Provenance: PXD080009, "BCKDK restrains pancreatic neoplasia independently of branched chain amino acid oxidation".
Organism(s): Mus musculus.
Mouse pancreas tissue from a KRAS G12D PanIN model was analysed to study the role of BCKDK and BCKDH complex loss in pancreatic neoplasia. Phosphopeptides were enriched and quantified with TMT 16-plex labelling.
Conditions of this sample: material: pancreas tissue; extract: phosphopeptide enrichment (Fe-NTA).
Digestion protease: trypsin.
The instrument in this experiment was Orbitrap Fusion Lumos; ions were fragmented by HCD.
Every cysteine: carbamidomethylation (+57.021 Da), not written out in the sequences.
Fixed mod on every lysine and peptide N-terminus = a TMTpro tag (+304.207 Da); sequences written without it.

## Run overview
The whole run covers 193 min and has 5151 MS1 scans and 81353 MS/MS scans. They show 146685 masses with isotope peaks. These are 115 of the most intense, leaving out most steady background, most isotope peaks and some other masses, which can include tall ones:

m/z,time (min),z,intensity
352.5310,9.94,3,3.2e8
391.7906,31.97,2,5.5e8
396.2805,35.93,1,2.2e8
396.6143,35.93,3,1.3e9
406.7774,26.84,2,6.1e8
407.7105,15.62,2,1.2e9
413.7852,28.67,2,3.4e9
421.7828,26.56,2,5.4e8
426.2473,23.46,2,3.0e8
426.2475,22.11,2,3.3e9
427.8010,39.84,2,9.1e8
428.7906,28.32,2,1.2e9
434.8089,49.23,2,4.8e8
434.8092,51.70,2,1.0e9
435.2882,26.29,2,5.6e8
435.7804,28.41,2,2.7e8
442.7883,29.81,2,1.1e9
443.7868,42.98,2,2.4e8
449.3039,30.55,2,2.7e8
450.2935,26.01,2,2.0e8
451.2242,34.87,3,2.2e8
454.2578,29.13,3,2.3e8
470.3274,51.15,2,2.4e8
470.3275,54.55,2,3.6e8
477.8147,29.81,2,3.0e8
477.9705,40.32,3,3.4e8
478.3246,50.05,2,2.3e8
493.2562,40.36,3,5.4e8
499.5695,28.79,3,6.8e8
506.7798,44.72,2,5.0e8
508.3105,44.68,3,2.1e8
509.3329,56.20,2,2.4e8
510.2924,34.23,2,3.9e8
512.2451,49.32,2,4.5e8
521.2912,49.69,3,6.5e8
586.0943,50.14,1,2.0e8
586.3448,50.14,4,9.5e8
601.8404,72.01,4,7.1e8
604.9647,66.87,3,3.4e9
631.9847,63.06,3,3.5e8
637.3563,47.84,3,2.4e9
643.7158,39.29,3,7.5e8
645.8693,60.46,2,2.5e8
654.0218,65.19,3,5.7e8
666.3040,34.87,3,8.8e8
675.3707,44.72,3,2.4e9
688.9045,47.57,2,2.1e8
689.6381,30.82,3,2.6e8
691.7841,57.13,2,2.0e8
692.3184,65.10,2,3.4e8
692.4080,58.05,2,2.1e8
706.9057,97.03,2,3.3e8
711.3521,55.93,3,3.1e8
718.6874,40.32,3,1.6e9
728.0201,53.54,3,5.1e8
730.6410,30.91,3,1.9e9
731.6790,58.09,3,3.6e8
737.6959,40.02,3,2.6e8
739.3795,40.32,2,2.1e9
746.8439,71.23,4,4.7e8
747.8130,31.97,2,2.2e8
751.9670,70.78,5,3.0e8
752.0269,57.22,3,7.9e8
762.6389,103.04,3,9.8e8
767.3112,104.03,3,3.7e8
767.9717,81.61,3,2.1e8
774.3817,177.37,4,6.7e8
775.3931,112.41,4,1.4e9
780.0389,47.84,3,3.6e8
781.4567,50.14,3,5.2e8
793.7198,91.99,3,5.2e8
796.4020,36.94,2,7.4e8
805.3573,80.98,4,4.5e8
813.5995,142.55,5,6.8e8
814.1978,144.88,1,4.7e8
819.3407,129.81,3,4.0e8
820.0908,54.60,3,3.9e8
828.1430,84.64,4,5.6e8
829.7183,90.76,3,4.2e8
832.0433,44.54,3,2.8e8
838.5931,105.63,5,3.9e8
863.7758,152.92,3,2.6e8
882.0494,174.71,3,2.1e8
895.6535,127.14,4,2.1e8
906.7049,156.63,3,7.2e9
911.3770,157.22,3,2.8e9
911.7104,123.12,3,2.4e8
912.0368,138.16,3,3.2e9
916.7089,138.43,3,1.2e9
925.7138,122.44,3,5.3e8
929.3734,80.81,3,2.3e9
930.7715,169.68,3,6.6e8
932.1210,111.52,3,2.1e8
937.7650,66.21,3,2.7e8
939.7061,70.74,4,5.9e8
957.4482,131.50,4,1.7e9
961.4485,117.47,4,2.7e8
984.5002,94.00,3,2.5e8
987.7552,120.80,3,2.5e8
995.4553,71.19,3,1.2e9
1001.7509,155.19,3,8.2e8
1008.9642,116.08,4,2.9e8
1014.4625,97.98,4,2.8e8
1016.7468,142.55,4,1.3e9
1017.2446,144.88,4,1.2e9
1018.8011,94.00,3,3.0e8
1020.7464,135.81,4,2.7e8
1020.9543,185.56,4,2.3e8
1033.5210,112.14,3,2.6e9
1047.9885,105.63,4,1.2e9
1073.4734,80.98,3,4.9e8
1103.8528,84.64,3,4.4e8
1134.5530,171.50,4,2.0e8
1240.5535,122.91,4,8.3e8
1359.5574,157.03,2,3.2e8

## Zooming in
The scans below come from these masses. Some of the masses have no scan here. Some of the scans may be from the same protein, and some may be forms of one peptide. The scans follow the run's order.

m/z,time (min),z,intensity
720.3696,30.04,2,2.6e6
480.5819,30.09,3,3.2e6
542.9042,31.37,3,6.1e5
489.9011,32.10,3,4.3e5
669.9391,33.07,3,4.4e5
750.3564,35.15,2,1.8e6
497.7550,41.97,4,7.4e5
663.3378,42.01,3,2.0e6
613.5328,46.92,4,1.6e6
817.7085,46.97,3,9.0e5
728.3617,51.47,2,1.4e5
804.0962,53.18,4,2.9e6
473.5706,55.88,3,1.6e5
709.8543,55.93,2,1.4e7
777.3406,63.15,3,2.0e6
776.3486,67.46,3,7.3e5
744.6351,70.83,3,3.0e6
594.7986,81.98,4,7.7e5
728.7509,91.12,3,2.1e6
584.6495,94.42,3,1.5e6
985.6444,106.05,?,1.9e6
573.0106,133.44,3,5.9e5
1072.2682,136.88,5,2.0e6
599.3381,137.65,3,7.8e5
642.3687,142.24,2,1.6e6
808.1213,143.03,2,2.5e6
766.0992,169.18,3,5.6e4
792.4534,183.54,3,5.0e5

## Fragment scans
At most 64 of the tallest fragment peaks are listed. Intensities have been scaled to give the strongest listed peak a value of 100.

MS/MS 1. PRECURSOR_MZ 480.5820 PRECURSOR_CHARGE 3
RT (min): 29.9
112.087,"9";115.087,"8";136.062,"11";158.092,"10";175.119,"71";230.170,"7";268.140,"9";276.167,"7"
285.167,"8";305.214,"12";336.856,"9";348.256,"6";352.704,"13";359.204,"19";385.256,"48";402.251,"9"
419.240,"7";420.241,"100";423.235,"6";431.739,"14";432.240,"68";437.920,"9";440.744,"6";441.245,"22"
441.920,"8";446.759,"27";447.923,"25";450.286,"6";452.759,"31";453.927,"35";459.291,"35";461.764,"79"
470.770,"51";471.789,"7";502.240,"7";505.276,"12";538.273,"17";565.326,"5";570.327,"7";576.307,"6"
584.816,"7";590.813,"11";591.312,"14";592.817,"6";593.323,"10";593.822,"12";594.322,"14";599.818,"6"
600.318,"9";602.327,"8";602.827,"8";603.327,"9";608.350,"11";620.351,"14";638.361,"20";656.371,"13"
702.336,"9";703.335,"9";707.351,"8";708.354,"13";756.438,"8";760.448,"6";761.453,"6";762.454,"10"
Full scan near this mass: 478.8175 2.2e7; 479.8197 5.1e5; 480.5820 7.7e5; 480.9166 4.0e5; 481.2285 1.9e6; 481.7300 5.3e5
Leading candidate: DQRPSS(+79.97)PIR (confidence 85%) / DQRPS(+79.97)SPIR (confidence 10%)
The peaks do not settle the modification site.
Source protein: Zinc finger CCCH domain-containing protein 13 (Zc3h13, E9Q784)
Explained peaks (top candidate): 175.119 is y1; 385.256 is y3; 420.241 is b1; 352.704 is b3²⁺; 158.092 is y1-NH3; 638.361 is y6-H3PO4; 461.764 is y8-H3PO4²⁺; 502.240 is y8-NH3²⁺; 447.923 is prec-H3PO4³⁺; 112.087 is R-NH3 immonium; 305.214 is intact tag

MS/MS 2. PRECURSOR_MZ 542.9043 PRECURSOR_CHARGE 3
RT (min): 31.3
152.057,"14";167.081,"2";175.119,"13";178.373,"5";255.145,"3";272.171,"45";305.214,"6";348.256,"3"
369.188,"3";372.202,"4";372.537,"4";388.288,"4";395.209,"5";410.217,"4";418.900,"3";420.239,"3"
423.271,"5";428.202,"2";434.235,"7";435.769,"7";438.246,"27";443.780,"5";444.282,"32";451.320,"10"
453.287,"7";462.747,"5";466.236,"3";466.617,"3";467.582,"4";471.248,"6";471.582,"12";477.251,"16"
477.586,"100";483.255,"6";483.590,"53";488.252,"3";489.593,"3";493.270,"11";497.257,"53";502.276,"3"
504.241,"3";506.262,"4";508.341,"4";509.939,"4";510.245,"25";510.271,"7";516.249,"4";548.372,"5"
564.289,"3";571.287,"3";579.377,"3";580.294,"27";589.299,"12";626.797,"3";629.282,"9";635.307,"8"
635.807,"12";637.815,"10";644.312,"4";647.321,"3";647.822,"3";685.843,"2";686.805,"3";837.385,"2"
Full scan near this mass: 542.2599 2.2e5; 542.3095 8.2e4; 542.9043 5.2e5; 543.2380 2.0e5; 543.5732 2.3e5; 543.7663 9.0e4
Leading candidate: YRNEGS(+79.97)PS(+79.97)PR (confidence 99%)
Source protein: Zinc finger CCCH domain-containing protein 13 (Zc3h13, E9Q784)
Explained peaks: 175.119 is y1; 272.171 is y2; 434.235 is b4²⁺; 462.747 is b5²⁺; 255.145 is y2-NH3; 438.246 is y4-H3PO4; 497.257 is b6-H3PO4²⁺; 629.282 is b8-H3PO4²⁺; 510.245 is prec-H3PO4³⁺; 305.214 is intact tag

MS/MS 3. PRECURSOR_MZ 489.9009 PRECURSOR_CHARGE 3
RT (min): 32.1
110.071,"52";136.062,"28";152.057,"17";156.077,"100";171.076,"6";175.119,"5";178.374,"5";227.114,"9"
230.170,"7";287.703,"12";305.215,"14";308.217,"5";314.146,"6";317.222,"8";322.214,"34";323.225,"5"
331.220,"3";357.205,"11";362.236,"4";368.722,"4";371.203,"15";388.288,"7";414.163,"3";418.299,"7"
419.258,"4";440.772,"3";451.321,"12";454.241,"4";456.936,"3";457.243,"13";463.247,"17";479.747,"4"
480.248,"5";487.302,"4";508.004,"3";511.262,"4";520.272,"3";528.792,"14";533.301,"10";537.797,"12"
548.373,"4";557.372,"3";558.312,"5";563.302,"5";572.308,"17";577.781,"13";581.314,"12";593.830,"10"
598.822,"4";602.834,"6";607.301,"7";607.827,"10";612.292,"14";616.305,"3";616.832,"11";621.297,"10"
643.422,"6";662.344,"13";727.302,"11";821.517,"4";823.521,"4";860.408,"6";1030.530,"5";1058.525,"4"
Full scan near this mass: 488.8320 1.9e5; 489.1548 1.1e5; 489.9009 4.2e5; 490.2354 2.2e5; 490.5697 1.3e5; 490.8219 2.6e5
Leading candidate: LRS(+79.97)PSNDSAH (confidence 99%)
Source protein: Zinc finger CCCH domain-containing protein 13 (Zc3h13, E9Q784)
Explained peaks: 156.077 is y1; 227.114 is y2; 314.146 is y3; 727.302 is y7; 418.299 is b1; 287.703 is b2²⁺; 371.203 is b3²⁺; 463.247 is b5²⁺; 520.272 is b6²⁺; 577.781 is b7²⁺; 621.297 is b8²⁺; 557.372 is b2-NH3; 643.422 is b3-H3PO4; 322.214 is b3-H3PO4²⁺; 454.241 is b5-H2O²⁺; 511.262 is b6-H2O²⁺; 528.792 is b7-H3PO4²⁺; 572.308 is b8-H3PO4²⁺; 612.292 is b8-H2O²⁺; 607.827 is b9-H3PO4²⁺; 457.243 is prec-H3PO4³⁺; 414.163 is int. PSND; 110.071 is H immonium; 305.215 is intact tag

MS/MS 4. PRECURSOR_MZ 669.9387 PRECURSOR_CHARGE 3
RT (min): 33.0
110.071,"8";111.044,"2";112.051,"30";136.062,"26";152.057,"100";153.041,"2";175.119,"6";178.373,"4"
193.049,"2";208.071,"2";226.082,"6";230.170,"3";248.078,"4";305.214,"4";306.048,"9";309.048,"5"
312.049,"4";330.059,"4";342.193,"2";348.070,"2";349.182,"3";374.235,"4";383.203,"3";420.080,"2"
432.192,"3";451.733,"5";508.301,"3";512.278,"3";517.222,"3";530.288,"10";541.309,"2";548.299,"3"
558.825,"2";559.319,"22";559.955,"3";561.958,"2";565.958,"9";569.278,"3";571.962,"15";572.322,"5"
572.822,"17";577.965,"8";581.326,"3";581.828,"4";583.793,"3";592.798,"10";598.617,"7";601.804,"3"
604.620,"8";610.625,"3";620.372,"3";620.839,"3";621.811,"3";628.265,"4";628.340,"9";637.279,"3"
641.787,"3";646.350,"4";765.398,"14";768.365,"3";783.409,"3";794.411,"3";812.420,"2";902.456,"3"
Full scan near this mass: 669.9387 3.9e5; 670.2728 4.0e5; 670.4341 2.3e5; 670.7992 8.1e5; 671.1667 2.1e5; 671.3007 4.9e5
Leading candidate: S(+79.97)SS(+79.97)PGQHHS(+79.97)PLSSR (confidence 65%) / SS(+79.97)S(+79.97)PGQHHS(+79.97)PLSSR (confidence 25%) / S(+79.97)S(+79.97)SPGQHHS(+79.97)PLSSR (confidence 5%)
The peaks do not settle the modification site.
Source protein: Zinc finger CCCH domain-containing protein 13 (Zc3h13, E9Q784)
Explained peaks (top candidate): 175.119 is y1; 349.182 is y3; 559.319 is y5; 432.192 is y7²⁺; 641.787 is y11²⁺; 541.309 is y5-H2O; 628.340 is y6-H3PO4; 765.398 is y7-H3PO4; 383.203 is y7-H3PO4²⁺; 902.456 is y8-H3PO4; 451.733 is y8-H3PO4²⁺; 592.798 is y11-H3PO4²⁺; 628.265 is b3-H3PO4; 637.279 is prec-H3PO4³⁺; 110.071 is H immonium; 305.214 is intact tag

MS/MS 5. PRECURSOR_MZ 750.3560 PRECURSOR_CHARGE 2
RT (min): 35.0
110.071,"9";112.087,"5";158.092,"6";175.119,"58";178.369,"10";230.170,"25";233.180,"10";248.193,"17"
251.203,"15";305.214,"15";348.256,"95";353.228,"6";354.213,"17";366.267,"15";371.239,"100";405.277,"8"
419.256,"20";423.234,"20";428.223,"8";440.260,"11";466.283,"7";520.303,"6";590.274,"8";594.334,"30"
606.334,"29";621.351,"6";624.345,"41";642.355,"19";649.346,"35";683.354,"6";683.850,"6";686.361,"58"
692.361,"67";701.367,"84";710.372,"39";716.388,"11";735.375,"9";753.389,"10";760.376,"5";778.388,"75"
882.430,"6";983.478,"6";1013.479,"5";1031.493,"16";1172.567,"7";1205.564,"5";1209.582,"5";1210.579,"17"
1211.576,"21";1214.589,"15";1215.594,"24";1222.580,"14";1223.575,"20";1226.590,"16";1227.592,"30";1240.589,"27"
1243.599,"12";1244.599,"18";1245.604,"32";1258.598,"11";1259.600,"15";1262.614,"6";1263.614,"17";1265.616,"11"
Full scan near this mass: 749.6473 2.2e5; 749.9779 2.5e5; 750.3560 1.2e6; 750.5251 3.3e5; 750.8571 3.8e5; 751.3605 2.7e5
Leading candidate: NTEEPSS(+79.97)PVR (confidence 95%)
Source protein: Zinc finger CCCH domain-containing protein 13 (Zc3h13, E9Q784)
Explained peaks: 175.119 is y1; 371.239 is y3; 419.256 is b1; 520.303 is b2; 649.346 is b3; 778.388 is b4; 158.092 is y1-NH3; 353.228 is y3-H2O; 354.213 is y3-NH3; 440.260 is y4-H3PO4; 624.345 is y6-H3PO4; 753.389 is y7-H3PO4; 882.430 is y8-H3PO4; 983.478 is y9-H3PO4; 760.376 is b4-H2O; 1031.493 is b7-H3PO4; 621.351 is a3; 701.367 is prec-H3PO4²⁺; 112.087 is R-NH3 immonium; 305.214 is intact tag

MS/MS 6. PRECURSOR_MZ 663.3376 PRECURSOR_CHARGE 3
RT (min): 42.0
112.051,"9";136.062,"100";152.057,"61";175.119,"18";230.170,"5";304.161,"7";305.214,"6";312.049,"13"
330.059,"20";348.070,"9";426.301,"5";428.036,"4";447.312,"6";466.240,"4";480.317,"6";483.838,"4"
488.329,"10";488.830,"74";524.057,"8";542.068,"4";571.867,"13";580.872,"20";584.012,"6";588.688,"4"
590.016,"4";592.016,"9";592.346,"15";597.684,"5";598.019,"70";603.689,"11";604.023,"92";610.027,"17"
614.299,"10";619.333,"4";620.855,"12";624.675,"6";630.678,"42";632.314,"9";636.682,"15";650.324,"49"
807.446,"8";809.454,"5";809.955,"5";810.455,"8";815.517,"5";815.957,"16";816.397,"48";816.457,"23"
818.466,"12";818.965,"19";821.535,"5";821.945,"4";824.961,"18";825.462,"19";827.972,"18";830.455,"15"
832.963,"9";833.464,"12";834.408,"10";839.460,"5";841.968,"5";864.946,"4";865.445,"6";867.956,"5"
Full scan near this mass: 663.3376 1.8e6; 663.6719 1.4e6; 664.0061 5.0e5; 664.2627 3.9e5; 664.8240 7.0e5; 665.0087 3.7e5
Leading candidate: KRT(+79.97)PS(+79.97)PSYQR (confidence 99%)
Source protein: Zinc finger CCCH domain-containing protein 13 (Zc3h13, E9Q784)
Explained peaks: 175.119 is y1; 466.240 is y3; 650.324 is y5; 447.312 is b2²⁺; 632.314 is y5-H2O; 816.397 is y7-H3PO4; 488.830 is b3-H3PO4²⁺; 620.855 is b5-H3PO4²⁺; 834.408 is b8-H2O²⁺; 630.678 is prec-H3PO4³⁺; 305.214 is intact tag

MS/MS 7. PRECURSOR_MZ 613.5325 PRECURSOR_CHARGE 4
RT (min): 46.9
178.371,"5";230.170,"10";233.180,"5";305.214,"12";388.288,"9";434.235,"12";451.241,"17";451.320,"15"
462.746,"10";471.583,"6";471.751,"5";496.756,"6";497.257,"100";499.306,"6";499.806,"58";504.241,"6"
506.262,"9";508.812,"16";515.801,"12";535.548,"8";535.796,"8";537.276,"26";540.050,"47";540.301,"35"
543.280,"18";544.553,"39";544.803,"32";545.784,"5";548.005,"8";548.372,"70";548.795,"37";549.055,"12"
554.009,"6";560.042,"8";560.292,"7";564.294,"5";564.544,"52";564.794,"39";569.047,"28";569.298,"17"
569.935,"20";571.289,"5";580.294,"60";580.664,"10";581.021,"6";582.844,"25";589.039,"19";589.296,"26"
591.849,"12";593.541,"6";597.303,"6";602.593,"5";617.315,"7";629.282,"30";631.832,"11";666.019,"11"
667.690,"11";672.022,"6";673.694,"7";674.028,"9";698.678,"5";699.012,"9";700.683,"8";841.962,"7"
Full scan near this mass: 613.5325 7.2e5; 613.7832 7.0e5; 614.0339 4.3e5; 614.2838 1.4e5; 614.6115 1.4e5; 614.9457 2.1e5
Leading candidate: YRNEGS(+79.97)PS(+79.97)PRQS(+79.97)PK (confidence 99%)
Source protein: Zinc finger CCCH domain-containing protein 13 (Zc3h13, E9Q784)
Explained peaks: 451.320 is y1; 548.372 is y2; 548.795 is y6²⁺; 434.235 is b4²⁺; 462.746 is b5²⁺; 499.806 is y6-H3PO4²⁺; 631.832 is y8-H3PO4²⁺; 497.257 is b6-H3PO4²⁺; 545.784 is b7-H3PO4²⁺; 629.282 is b8-H3PO4²⁺; 589.039 is prec-H3PO4⁴⁺; 305.214 is intact tag

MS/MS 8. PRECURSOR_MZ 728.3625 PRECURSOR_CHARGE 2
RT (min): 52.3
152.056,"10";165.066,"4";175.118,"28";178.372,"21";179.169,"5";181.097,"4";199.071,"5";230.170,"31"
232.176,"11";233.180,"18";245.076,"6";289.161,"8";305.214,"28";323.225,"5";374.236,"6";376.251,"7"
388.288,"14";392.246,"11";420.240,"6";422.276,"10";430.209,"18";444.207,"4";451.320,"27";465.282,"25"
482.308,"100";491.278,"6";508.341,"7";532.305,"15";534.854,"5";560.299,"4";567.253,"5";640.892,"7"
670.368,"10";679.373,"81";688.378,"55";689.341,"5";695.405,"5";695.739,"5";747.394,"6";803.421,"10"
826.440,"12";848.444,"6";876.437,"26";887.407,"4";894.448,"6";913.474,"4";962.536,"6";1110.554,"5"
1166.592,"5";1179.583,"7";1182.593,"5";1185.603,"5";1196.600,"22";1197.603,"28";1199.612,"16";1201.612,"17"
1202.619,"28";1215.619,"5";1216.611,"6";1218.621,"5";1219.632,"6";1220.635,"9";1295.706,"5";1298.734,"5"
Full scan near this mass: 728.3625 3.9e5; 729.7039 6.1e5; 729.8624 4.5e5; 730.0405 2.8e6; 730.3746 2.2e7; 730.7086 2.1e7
Leading candidate: SAS(+79.97)GASEPPLR (confidence 55%) / S(+79.97)ASGASEPPLR (confidence 40%)
The peaks do not settle the modification site.
Source protein: UPF0488 protein C8orf33 homolog (Q3U6N9)
Explained peaks (top candidate): 175.118 is y1; 482.308 is y4; 826.440 is y8; 392.246 is b1; 465.282 is y4-NH3; 532.305 is b3-H3PO4; 747.394 is b6-H3PO4; 876.437 is b7-H3PO4; 679.373 is prec-H3PO4²⁺; 305.214 is intact tag

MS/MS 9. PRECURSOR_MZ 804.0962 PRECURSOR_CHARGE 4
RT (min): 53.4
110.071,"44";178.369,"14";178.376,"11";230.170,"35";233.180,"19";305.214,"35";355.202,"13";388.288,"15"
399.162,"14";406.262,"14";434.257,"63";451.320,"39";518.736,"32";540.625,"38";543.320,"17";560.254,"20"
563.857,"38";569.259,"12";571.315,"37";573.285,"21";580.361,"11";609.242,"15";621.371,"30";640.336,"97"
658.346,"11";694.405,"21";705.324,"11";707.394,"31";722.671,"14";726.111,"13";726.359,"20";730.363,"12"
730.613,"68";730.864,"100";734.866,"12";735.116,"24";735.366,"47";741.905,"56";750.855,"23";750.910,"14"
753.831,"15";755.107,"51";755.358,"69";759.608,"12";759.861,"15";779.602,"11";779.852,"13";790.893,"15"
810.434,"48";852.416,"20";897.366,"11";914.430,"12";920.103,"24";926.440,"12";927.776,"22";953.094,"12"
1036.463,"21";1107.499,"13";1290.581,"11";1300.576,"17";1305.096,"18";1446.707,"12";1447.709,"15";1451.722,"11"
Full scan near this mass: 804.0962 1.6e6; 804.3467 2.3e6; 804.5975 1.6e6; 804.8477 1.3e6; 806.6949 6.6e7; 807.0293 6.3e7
Leading candidate: EHS(+79.97)PDS(+79.97)DTYHS(+79.97)GDDKNEK (confidence 40%) / EHSPDS(+79.97)DT(+79.97)YHS(+79.97)GDDKNEK (confidence 30%) / EHS(+79.97)PDSDT(+79.97)YHS(+79.97)GDDKNEK (confidence 15%)
The peaks do not settle the modification site.
Source protein: Zinc finger CCCH domain-containing protein 13 (Zc3h13, E9Q784)
Explained peaks (top candidate): 451.320 is y1; 580.361 is y2; 694.405 is y3; 563.857 is y4²⁺; 621.371 is y5²⁺; 707.394 is y7²⁺; 790.893 is y8²⁺; 573.285 is y9³⁺; 434.257 is b1; 571.315 is b2; 741.905 is y8-H3PO4²⁺; 810.434 is y9-H3PO4²⁺; 640.336 is b3-H3PO4; 852.416 is b5-H3PO4; 406.262 is a1; 543.320 is a2; 779.602 is prec-H3PO4⁴⁺; 110.071 is H immonium; 305.214 is intact tag; 779.852 is prec-H3PO4⁴⁺ isotope

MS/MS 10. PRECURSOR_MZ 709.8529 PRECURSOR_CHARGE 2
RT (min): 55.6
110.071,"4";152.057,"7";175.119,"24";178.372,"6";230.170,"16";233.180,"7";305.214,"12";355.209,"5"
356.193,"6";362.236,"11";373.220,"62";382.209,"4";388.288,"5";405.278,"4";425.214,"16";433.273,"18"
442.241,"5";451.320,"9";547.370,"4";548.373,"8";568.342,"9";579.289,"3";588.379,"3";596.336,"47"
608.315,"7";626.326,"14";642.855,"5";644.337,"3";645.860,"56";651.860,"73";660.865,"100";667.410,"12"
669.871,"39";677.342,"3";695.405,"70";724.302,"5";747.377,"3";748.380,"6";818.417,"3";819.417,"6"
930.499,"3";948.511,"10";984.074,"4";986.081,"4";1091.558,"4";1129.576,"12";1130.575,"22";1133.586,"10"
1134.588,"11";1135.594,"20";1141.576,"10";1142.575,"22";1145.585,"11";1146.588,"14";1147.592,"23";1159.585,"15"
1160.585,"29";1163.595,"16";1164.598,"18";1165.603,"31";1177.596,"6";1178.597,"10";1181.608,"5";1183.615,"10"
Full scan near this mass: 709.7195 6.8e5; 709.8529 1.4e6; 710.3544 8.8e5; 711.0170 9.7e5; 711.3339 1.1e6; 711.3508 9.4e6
Leading candidate: GAYVPSS(+79.97)PTR (confidence 98%)
Source protein: WD repeat domain phosphoinositide-interacting protein 2 (Wipi2, Q80W47)
Explained peaks: 175.119 is y1; 373.220 is y3; 724.302 is y6; 362.236 is b1; 433.273 is b2; 596.336 is b3; 695.405 is b4; 355.209 is y3-H2O; 356.193 is y3-NH3; 442.241 is y4-H3PO4; 626.326 is y6-H3PO4; 948.511 is b7-H3PO4; 405.278 is a2; 568.342 is a3; 667.410 is a4; 660.865 is prec-H3PO4²⁺; 305.214 is intact tag

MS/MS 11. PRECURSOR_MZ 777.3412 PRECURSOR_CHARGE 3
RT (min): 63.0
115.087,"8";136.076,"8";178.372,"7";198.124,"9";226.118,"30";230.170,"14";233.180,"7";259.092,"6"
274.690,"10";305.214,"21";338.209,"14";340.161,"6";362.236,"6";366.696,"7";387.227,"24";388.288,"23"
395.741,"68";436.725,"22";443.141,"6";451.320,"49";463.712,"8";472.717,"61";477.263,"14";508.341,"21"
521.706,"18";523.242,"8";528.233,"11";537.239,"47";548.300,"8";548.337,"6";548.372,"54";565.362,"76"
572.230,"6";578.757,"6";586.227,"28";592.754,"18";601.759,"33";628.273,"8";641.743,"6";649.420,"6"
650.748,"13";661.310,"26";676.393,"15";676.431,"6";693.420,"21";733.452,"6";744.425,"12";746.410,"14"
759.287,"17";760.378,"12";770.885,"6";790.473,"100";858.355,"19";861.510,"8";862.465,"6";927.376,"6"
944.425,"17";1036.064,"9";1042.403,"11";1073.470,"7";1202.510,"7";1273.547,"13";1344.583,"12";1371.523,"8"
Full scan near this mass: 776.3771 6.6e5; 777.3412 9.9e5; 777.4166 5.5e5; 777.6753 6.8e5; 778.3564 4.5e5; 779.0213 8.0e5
Leading candidate: GDS(+79.97)DVS(+79.97)DEEAAPQNK (confidence 99%)
Source protein: Zinc finger CCCH domain-containing protein 13 (Zc3h13, E9Q784)
Explained peaks: 451.320 is y1; 565.362 is y2; 693.420 is y3; 790.473 is y4; 395.741 is y4²⁺; 861.510 is y5; 927.376 is y13²⁺; 362.236 is b1; 477.263 is b2; 759.287 is b4; 858.355 is b5; 548.337 is y2-NH3; 676.393 is y3-NH3; 387.227 is y4-NH3²⁺; 661.310 is b4-H3PO4; 760.378 is b5-H3PO4; 1042.403 is b7-H3PO4; 1371.523 is b10-H3PO4; 198.124 is int. PQ-CO; 226.118 is int. PQ; 259.092 is int. EE; 340.161 is int. PQN; 305.214 is intact tag

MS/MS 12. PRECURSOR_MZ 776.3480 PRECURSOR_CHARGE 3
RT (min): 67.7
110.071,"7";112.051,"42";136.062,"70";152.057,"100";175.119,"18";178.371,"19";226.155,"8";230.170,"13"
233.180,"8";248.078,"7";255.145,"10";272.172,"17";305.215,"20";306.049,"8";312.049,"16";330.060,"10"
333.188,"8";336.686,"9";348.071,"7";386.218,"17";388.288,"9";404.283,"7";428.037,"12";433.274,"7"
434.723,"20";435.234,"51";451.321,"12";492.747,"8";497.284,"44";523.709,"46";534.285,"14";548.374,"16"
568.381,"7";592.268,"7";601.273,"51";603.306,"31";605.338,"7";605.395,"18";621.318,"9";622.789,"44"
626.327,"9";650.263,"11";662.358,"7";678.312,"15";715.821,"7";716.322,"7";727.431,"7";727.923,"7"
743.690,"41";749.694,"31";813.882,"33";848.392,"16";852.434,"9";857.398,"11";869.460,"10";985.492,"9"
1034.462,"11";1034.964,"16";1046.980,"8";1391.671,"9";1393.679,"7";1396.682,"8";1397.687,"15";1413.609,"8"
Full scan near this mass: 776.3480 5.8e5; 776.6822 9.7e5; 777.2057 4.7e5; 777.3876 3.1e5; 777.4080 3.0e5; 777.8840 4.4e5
Leading candidate: NDS(+79.97)PVADMEDSREPQPR (confidence 99%)
Source protein: Death-inducer obliterator 1 (Dido1, Q8C9B9)
Explained peaks: 175.119 is y1; 272.172 is y2; 497.284 is y4; 626.327 is y5; 869.460 is y7; 435.234 is y7²⁺; 492.747 is y8²⁺; 622.789 is y10²⁺; 715.821 is y12²⁺; 813.882 is y14²⁺; 534.285 is b2; 255.145 is y2-NH3; 852.434 is y7-NH3; 1413.609 is y12-NH3; 848.392 is y15-H3PO4²⁺; 603.306 is b3-H3PO4; 985.492 is b7-H3PO4; 743.690 is prec-H3PO4³⁺; 305.215 is intact tag; 716.322 is y12²⁺ isotope

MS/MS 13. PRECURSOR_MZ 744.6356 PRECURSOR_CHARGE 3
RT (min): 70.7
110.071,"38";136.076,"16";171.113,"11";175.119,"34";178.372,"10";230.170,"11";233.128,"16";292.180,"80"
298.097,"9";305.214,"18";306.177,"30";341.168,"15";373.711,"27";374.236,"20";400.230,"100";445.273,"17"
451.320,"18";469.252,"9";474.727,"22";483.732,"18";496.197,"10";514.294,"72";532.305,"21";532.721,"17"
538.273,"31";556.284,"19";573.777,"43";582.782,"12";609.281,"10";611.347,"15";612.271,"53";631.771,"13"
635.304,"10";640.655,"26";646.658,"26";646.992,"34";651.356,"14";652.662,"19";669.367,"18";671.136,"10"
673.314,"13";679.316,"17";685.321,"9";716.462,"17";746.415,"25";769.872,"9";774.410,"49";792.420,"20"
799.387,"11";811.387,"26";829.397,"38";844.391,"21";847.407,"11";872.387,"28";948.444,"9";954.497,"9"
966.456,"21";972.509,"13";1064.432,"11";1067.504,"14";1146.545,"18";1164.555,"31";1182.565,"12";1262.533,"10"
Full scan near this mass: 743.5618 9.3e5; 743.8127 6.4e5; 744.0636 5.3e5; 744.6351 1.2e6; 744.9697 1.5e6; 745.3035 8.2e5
Leading candidate: S(+79.97)AS(+79.97)PYPTHCLSS(+79.97)PQR (confidence 95%)
Source protein: Zinc finger CCCH domain-containing protein 13 (Zc3h13, E9Q784)
Explained peaks: 175.119 is y1; 400.230 is y3; 1064.432 is y8; 532.721 is y8²⁺; 1262.533 is y10; 631.771 is y10²⁺; 469.252 is y4-H3PO4; 556.284 is y5-H3PO4; 669.367 is y6-H3PO4; 829.397 is y7-H3PO4; 966.456 is y8-H3PO4; 483.732 is y8-H3PO4²⁺; 1067.504 is y9-H3PO4; 1164.555 is y10-H3PO4; 582.782 is y10-H3PO4²⁺; 445.273 is b2-H3PO4; 612.271 is b3-H3PO4; 872.387 is b5-H3PO4; 496.197 is int. PTHC; 609.281 is int. PTHCL; 110.071 is H immonium; 136.076 is Y immonium; 305.214 is intact tag

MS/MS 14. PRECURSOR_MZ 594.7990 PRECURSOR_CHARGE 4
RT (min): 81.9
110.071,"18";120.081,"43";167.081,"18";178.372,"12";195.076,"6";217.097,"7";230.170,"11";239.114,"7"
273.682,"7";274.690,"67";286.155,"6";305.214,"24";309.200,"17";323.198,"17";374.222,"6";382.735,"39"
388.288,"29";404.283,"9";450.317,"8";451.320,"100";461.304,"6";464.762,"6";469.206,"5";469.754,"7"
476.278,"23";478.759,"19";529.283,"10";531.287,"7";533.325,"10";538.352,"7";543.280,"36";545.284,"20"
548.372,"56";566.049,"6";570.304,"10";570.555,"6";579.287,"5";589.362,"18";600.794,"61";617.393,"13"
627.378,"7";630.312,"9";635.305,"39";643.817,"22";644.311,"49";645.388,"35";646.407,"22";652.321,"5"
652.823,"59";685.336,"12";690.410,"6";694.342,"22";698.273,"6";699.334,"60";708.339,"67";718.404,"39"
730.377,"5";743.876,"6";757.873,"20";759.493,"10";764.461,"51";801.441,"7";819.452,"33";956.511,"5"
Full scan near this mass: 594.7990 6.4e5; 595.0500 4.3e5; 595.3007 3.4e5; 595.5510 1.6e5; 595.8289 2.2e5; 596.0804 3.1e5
Leading candidate: GNLETHEDSQVFS(+79.97)PK (confidence 99%)
Source protein: Zinc finger CCCH domain-containing protein 13 (Zc3h13, E9Q784)
Explained peaks: 451.320 is y1; 548.372 is y2; 274.690 is y2²⁺; 545.284 is y6²⁺; 476.278 is b2; 589.362 is b3; 718.404 is b4; 819.452 is b5; 956.511 is b6; 478.759 is b6²⁺; 543.280 is b7²⁺; 600.794 is b8²⁺; 644.311 is b9²⁺; 708.339 is b10²⁺; 757.873 is b11²⁺; 617.393 is y3-H3PO4; 309.200 is y3-H3PO4²⁺; 764.461 is y4-H3PO4; 382.735 is y4-H3PO4²⁺; 730.377 is y10-H3PO4²⁺; 801.441 is b5-H2O; 469.754 is b6-H2O²⁺; 635.305 is b9-H2O²⁺; 699.334 is b10-H2O²⁺; 690.410 is a4; 570.304 is prec-H3PO4⁴⁺; 239.114 is int. TH; 110.071 is H immonium; 120.081 is F immonium; 305.214 is intact tag; 570.555 is prec-H3PO4⁴⁺ isotope

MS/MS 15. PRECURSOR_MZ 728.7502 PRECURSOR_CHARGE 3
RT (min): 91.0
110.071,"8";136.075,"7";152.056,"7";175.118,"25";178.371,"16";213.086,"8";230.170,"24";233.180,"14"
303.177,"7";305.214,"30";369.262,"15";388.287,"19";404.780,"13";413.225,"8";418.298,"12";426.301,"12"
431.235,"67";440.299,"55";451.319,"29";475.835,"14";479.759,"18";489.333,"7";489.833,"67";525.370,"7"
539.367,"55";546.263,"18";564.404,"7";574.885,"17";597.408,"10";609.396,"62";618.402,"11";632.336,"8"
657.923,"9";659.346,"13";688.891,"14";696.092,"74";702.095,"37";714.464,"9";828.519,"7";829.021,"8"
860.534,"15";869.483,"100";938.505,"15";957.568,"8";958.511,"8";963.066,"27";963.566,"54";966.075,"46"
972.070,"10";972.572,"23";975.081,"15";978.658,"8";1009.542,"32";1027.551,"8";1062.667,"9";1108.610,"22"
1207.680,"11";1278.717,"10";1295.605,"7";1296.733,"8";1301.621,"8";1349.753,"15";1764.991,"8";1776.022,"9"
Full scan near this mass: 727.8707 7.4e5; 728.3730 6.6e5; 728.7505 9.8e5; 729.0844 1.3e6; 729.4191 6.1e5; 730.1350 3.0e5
Leading candidate: KAAVVAS(+79.97)PLLDQQR (confidence 99%)
Source protein: Zinc finger CCCH domain-containing protein 13 (Zc3h13, E9Q784)
Explained peaks: 175.118 is y1; 303.177 is y2; 431.235 is y3; 546.263 is y4; 659.346 is y5; 869.483 is y7; 369.262 is b1²⁺; 404.780 is b2²⁺; 440.299 is b3²⁺; 978.658 is b4; 489.833 is b4²⁺; 539.367 is b5²⁺; 574.885 is b6²⁺; 413.225 is y3-H2O; 938.505 is y8-H3PO4; 1009.542 is y9-H3PO4; 1108.610 is y10-H3PO4; 1207.680 is y11-H3PO4; 1278.717 is y12-H3PO4; 1349.753 is y13-H3PO4; 609.396 is b7-H3PO4²⁺; 657.923 is b8-H3PO4²⁺; 714.464 is b9-H3PO4²⁺; 828.519 is b11-H3PO4²⁺; 696.092 is prec-H3PO4³⁺; 305.214 is intact tag; 829.021 is b11-H3PO4²⁺ isotope

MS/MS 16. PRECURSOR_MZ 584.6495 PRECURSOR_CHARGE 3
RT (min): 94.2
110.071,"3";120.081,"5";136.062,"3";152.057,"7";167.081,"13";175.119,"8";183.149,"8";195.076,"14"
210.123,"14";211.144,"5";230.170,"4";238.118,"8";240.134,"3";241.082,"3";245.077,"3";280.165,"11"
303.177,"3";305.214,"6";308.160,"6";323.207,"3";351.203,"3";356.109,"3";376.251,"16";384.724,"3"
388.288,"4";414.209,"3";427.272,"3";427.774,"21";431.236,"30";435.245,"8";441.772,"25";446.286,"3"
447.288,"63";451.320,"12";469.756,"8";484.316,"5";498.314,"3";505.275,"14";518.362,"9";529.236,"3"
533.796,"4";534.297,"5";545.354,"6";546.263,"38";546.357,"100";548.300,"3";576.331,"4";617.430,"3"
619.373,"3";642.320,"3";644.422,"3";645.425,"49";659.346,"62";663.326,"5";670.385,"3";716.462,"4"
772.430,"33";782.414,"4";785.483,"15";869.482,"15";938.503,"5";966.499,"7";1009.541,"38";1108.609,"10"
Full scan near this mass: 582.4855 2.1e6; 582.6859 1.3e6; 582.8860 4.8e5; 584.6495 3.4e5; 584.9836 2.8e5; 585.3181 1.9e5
Relative to scan 15, the neutral mass is about 432.30 Da lighter. Recurring here: that scan's y1, y2, y3, y4, y5 and y7. Moved by the same mass: that scan's b4 to 546.357 (b3 here).
Leading candidate: AAVVAS(+79.97)PLLDQQR (confidence 99%)
Source protein: Zinc finger CCCH domain-containing protein 13 (Zc3h13, E9Q784)
Explained peaks: 175.119 is y1; 303.177 is y2; 431.236 is y3; 546.263 is y4; 659.346 is y5; 772.430 is y6; 869.482 is y7; 435.245 is y7²⁺; 376.251 is b1; 447.288 is b2; 546.357 is b3; 645.425 is b4; 716.462 is b5; 414.209 is y3-NH3; 529.236 is y4-NH3; 642.320 is y5-NH3; 938.503 is y8-H3PO4; 469.756 is y8-H3PO4²⁺; 1009.541 is y9-H3PO4; 505.275 is y9-H3PO4²⁺; 1108.609 is y10-H3PO4; 785.483 is b6-H3PO4; 518.362 is a3; 617.430 is a4; 183.149 is int. PL-CO; 211.144 is int. PL; 305.214 is intact tag

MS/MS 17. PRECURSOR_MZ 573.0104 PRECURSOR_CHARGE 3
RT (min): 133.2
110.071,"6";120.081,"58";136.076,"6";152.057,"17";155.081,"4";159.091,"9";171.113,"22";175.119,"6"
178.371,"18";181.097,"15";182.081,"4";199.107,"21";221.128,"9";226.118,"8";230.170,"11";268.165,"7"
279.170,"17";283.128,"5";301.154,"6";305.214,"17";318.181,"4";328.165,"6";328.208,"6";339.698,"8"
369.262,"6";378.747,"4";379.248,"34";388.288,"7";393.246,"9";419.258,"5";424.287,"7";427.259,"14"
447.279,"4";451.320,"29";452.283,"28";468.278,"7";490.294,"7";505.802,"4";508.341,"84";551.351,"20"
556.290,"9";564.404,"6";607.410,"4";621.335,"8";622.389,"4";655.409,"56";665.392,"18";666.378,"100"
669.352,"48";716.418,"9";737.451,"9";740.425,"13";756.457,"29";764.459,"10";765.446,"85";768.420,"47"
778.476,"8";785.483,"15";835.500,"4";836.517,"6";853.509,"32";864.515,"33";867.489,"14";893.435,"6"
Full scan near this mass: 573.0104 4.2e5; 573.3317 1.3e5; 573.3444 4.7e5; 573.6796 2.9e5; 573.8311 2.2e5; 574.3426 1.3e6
Leading candidate: FVN(+0.98)VVPTFGK (confidence 99%)
Source protein: Ubiquitin-like FUBI-ribosomal protein eS30 fusion protein (Fau, P62862)
Explained peaks: 451.320 is y1; 508.341 is y2; 655.409 is y3; 328.208 is y3²⁺; 756.457 is y4; 853.509 is y5; 427.259 is y5²⁺; 452.283 is b1; 551.351 is b2; 666.378 is b3; 765.446 is b4; 864.515 is b5; 835.500 is y5-H2O; 468.278 is y6-NH3²⁺; 424.287 is a1; 737.451 is a4; 836.517 is a5; 171.113 is int. PT-CO; 181.097 is int. PT-H2O; 199.107 is int. PT; 120.081 is F immonium; 305.214 is intact tag

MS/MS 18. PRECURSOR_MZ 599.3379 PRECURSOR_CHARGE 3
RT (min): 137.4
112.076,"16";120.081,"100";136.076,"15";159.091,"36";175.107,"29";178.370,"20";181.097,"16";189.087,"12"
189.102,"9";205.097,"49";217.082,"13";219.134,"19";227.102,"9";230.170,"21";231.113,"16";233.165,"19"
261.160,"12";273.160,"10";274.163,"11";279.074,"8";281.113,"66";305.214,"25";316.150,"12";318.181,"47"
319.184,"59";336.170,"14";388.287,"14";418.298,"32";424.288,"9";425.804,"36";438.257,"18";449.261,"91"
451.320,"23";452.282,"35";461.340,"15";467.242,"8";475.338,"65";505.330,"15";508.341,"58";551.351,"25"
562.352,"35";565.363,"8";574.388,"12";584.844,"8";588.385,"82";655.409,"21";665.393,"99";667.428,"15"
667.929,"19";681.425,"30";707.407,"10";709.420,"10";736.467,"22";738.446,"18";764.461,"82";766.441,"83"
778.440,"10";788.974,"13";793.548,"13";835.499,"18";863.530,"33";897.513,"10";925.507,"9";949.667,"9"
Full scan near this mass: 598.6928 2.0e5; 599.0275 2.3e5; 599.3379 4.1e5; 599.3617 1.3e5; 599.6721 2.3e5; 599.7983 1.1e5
Against scan 17, this peptide measures about 78.98 Da heavier. Recurring here: that scan's b1, b2, y1, y2 and y3.
Leading candidate: FVNVVPT(+79.97)FGK (confidence 99%)
Source protein: Ubiquitin-like FUBI-ribosomal protein eS30 fusion protein (Fau, P62862)
Explained peaks: 451.320 is y1; 508.341 is y2; 655.409 is y3; 467.242 is y5²⁺; 452.282 is b1; 551.351 is b2; 665.393 is b3; 764.461 is b4; 863.530 is b5; 738.446 is y4-H3PO4; 835.499 is y5-H3PO4; 424.288 is a1; 736.467 is a4; 120.081 is F immonium; 305.214 is intact tag

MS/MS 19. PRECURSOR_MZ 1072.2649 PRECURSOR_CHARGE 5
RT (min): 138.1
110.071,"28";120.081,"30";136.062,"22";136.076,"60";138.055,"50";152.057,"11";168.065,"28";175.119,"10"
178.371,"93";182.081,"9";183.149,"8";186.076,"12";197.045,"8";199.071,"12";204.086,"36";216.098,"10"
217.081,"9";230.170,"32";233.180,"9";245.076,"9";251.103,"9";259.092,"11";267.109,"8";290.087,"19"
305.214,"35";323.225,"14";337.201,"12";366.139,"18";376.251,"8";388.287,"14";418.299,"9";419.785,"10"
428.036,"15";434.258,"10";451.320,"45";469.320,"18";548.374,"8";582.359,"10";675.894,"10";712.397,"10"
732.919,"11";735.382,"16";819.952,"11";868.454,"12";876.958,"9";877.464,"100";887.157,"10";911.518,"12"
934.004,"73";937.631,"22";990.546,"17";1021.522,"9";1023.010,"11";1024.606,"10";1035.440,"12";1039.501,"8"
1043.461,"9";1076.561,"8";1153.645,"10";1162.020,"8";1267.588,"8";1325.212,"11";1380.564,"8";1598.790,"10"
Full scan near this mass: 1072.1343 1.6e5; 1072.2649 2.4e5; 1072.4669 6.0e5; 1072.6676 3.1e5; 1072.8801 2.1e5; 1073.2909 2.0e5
Leading candidate: ERT(+79.97)PES(+79.97)EEENVEWETNRDDSDN(+0.98)GDINYDYVHELSLEMK selected as M+1 (confidence 35%) / ERT(+79.97)PES(+79.97)EEENVEWETN(+0.98)RDDSDNGDINYDYVHELSLEMK selected as M+1 (confidence 5%) / ERT(+79.97)PES(+79.97)EEENVEWETNRDDSDNGDIN(+0.98)YDYVHELSLEMK selected as M+1 (confidence 5%) / ERT(+79.97)PES(+79.97)EEEN(+0.98)VEWETNRDDSDNGDINYDYVHELSLEMK selected as M+1 (confidence 5%)
Source protein: Zinc finger CCCH domain-containing protein 13 (Zc3h13, E9Q784), if the peptide is right
Explained peaks (top candidate): 451.320 is y1; 582.359 is y2; 911.518 is y5; 1024.606 is y6; 1153.645 is y7; 434.258 is b1; 337.201 is b3-H3PO4²⁺; 110.071 is H immonium; 136.076 is Y immonium; 305.214 is intact tag

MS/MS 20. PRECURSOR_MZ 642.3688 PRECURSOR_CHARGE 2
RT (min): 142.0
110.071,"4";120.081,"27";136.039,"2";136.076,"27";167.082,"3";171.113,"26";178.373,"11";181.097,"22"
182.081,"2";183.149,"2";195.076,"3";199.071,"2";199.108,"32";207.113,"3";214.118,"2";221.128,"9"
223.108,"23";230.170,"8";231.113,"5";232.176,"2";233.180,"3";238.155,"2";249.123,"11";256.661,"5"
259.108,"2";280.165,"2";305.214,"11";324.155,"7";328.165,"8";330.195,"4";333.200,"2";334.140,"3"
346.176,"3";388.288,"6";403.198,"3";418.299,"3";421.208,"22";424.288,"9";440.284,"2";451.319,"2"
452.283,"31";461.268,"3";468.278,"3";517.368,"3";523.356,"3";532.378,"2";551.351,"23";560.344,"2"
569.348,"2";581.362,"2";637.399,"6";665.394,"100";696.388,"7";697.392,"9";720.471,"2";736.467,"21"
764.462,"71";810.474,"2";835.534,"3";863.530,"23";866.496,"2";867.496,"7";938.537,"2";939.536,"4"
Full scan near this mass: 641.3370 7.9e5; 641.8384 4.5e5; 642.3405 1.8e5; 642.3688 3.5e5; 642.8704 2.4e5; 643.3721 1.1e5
Relative to scan 18, the neutral mass is about 512.27 Da lighter. The peaks in common include scan 18's b1, b2, b3, b4 and b5.
Leading candidate: FVNVVPTFG (confidence 99%)
Source protein: Ubiquitin-like FUBI-ribosomal protein eS30 fusion protein (Fau, P62862)
Explained peaks: 223.108 is y2; 324.155 is y3; 421.208 is y4; 452.283 is b1; 551.351 is b2; 665.394 is b3; 764.462 is b4; 863.530 is b5; 403.198 is y4-H2O; 424.288 is a1; 523.356 is a2; 637.399 is a3; 736.467 is a4; 835.534 is a5; 171.113 is int. PT-CO; 181.097 is int. PT-H2O; 199.108 is int. PT; 214.118 is int. VN; 221.128 is int. TF-CO; 231.113 is int. TF-H2O; 249.123 is int. TF; 328.165 is int. PTF-H2O; 346.176 is int. PTF; 120.081 is F immonium; 305.214 is intact tag

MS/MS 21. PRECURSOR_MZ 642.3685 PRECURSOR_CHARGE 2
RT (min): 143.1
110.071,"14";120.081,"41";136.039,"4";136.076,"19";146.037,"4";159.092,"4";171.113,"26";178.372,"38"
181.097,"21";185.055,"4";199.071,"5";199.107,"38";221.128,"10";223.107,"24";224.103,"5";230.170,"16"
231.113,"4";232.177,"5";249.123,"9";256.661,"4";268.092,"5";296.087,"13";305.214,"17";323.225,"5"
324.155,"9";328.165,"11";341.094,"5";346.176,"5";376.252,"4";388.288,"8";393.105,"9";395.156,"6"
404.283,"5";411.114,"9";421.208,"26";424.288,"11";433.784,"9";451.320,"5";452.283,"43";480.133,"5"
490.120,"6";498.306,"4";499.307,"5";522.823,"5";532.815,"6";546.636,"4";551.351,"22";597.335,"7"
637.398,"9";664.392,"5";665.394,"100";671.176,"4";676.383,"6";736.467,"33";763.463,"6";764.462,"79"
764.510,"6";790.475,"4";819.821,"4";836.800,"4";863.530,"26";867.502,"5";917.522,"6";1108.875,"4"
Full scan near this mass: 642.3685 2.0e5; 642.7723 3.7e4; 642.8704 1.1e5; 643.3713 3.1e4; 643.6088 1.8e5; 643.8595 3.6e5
The same precursor as scan 20. Recurring here: scan 20's b1, b2, b3, b4, b5, y2, y3 and y4.
Leading candidate: FVNVVPTFG (confidence 99%)
Source protein: Ubiquitin-like FUBI-ribosomal protein eS30 fusion protein (Fau, P62862)
Explained peaks: 223.107 is y2; 324.155 is y3; 421.208 is y4; 452.283 is b1; 551.351 is b2; 665.394 is b3; 764.462 is b4; 863.530 is b5; 424.288 is a1; 637.398 is a3; 736.467 is a4; 171.113 is int. PT-CO; 181.097 is int. PT-H2O; 199.107 is int. PT; 221.128 is int. TF-CO; 231.113 is int. TF-H2O; 249.123 is int. TF; 328.165 is int. PTF-H2O; 346.176 is int. PTF; 120.081 is F immonium; 305.214 is intact tag

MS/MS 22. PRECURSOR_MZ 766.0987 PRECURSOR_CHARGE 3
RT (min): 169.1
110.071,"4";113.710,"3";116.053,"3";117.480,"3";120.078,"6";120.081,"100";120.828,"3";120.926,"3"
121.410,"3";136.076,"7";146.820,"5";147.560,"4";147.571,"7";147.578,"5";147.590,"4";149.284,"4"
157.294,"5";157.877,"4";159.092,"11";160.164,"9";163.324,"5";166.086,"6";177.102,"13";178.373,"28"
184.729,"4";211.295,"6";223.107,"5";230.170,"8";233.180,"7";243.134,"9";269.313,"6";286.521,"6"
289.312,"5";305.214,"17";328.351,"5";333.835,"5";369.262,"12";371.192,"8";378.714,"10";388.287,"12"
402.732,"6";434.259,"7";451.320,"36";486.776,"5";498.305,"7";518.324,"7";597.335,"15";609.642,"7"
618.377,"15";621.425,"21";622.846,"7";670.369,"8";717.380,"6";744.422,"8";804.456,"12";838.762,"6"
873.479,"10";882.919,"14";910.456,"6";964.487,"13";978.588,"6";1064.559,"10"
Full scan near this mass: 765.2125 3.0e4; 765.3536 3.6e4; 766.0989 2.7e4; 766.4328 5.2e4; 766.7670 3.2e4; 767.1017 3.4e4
Leading candidate: ELAWCVEQLELGLK (confidence 90%)
Source protein: UPF0488 protein C8orf33 homolog (Q3U6N9)
Explained peaks: 451.320 is y1; 621.425 is y3; 434.259 is b1; 618.377 is b3; 804.456 is b4; 964.487 is b5; 159.092 is W immonium; 305.214 is intact tag

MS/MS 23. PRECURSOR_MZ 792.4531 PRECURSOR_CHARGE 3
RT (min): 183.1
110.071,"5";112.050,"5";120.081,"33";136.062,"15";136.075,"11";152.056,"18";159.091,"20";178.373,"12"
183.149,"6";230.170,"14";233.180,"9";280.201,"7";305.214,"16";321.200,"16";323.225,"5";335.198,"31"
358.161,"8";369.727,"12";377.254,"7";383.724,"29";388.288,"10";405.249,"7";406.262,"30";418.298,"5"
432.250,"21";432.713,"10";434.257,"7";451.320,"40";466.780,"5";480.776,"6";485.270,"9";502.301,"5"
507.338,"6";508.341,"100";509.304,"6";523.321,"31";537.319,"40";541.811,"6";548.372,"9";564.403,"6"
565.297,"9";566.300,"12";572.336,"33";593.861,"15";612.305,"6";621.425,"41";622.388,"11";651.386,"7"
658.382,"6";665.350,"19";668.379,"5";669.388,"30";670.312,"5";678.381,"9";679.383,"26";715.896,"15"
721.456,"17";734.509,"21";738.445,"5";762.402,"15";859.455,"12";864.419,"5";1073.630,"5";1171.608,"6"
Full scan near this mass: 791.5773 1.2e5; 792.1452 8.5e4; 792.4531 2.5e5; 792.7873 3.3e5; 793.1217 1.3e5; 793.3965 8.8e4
Leading candidate: TPS(+79.97)PPPPILEDIILGK (confidence 98%)
Source protein: Zinc finger CCCH domain-containing protein 13 (Zc3h13, E9Q784)
Explained peaks: 451.320 is y1; 508.341 is y2; 621.425 is y3; 734.509 is y4; 406.262 is b1; 670.312 is b3; 864.419 is b5; 1171.608 is b8; 572.336 is b3-H3PO4; 669.388 is b4-H3PO4; 1073.630 is b8-H3PO4; 358.161 is int. LED; 405.249 is int. PPPI; 502.301 is int. PPPPI; 665.350 is int. PPILED; 305.214 is intact tag

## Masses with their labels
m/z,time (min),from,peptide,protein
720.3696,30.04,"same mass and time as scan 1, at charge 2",DQRPSS(+79.97)PIR (site uncertain),Zc3h13
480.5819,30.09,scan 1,DQRPSS(+79.97)PIR (site uncertain),Zc3h13
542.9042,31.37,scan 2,YRNEGS(+79.97)PS(+79.97)PR,Zc3h13
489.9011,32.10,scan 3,LRS(+79.97)PSNDSAH,Zc3h13
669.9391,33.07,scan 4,S(+79.97)SS(+79.97)PGQHHS(+79.97)PLSSR (site uncertain),Zc3h13
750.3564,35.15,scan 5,NTEEPSS(+79.97)PVR,Zc3h13
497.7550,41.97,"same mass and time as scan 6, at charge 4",KRT(+79.97)PS(+79.97)PSYQR,Zc3h13
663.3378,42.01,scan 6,KRT(+79.97)PS(+79.97)PSYQR,Zc3h13
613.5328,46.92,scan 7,YRNEGS(+79.97)PS(+79.97)PRQS(+79.97)PK,Zc3h13
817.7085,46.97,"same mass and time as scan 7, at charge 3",YRNEGS(+79.97)PS(+79.97)PRQS(+79.97)PK,Zc3h13
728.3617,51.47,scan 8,SAS(+79.97)GASEPPLR (site uncertain),UPF0488 protein C8orf33 homolog (Q3U6N9)
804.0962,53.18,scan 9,EHS(+79.97)PDS(+79.97)DTYHS(+79.97)GDDKNEK (site uncertain),Zc3h13
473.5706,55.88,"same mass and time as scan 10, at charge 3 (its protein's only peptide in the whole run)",GAYVPSS(+79.97)PTR,Wipi2 (rests on one peptide)
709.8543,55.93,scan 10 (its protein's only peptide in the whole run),GAYVPSS(+79.97)PTR,Wipi2 (rests on one peptide)
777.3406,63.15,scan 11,GDS(+79.97)DVS(+79.97)DEEAAPQNK,Zc3h13
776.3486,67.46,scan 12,NDS(+79.97)PVADMEDSREPQPR,Dido1
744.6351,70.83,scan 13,S(+79.97)AS(+79.97)PYPTHCLSS(+79.97)PQR,Zc3h13
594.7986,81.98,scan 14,GNLETHEDSQVFS(+79.97)PK,Zc3h13
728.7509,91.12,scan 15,KAAVVAS(+79.97)PLLDQQR,Zc3h13
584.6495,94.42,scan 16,AAVVAS(+79.97)PLLDQQR,Zc3h13
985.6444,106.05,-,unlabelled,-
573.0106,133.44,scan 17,FVN(+0.98)VVPTFGK,Fau
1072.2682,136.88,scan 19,ERT(+79.97)PES(+79.97)EEENVEWETNRDDSDN(+0.98)GDINYDYVHELSLEMK selected as M+1 (only a guess),"Zc3h13, if the peptide is right"
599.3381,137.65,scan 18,FVNVVPT(+79.97)FGK,Fau
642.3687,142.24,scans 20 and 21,FVNVVPTFG,Fau
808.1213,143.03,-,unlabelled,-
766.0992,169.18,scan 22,ELAWCVEQLELGLK,UPF0488 protein C8orf33 homolog (Q3U6N9)
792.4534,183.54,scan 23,TPS(+79.97)PPPPILEDIILGK,Zc3h13

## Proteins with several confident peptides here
- Scans 1, 2, 3, 4, 5, 6, 7, 9, 11, 13, 14, 15, 16 and 23: 14 peptides of Zinc finger CCCH domain-containing protein 13 (Zc3h13, E9Q784). These scans cover residues 104-113, 236-249, 263-278, 316-329, 351-360, 369-383, 699-707, 902-915, 919-936, 1057-1071, 1088-1102 and 1271-1280 of its 1729 residues. Scan 19 may belong here too.
- Scans 8 and 22: 2 peptides of UPF0488 protein C8orf33 homolog (Q3U6N9). These scans cover residues 31-41 and 106-119 of its 222 residues.
- Scans 17, 18, 20 and 21: 2 peptides of Ubiquitin-like FUBI-ribosomal protein eS30 fusion protein (Fau, P62862). These scans cover residues 116-125 of its 133 residues.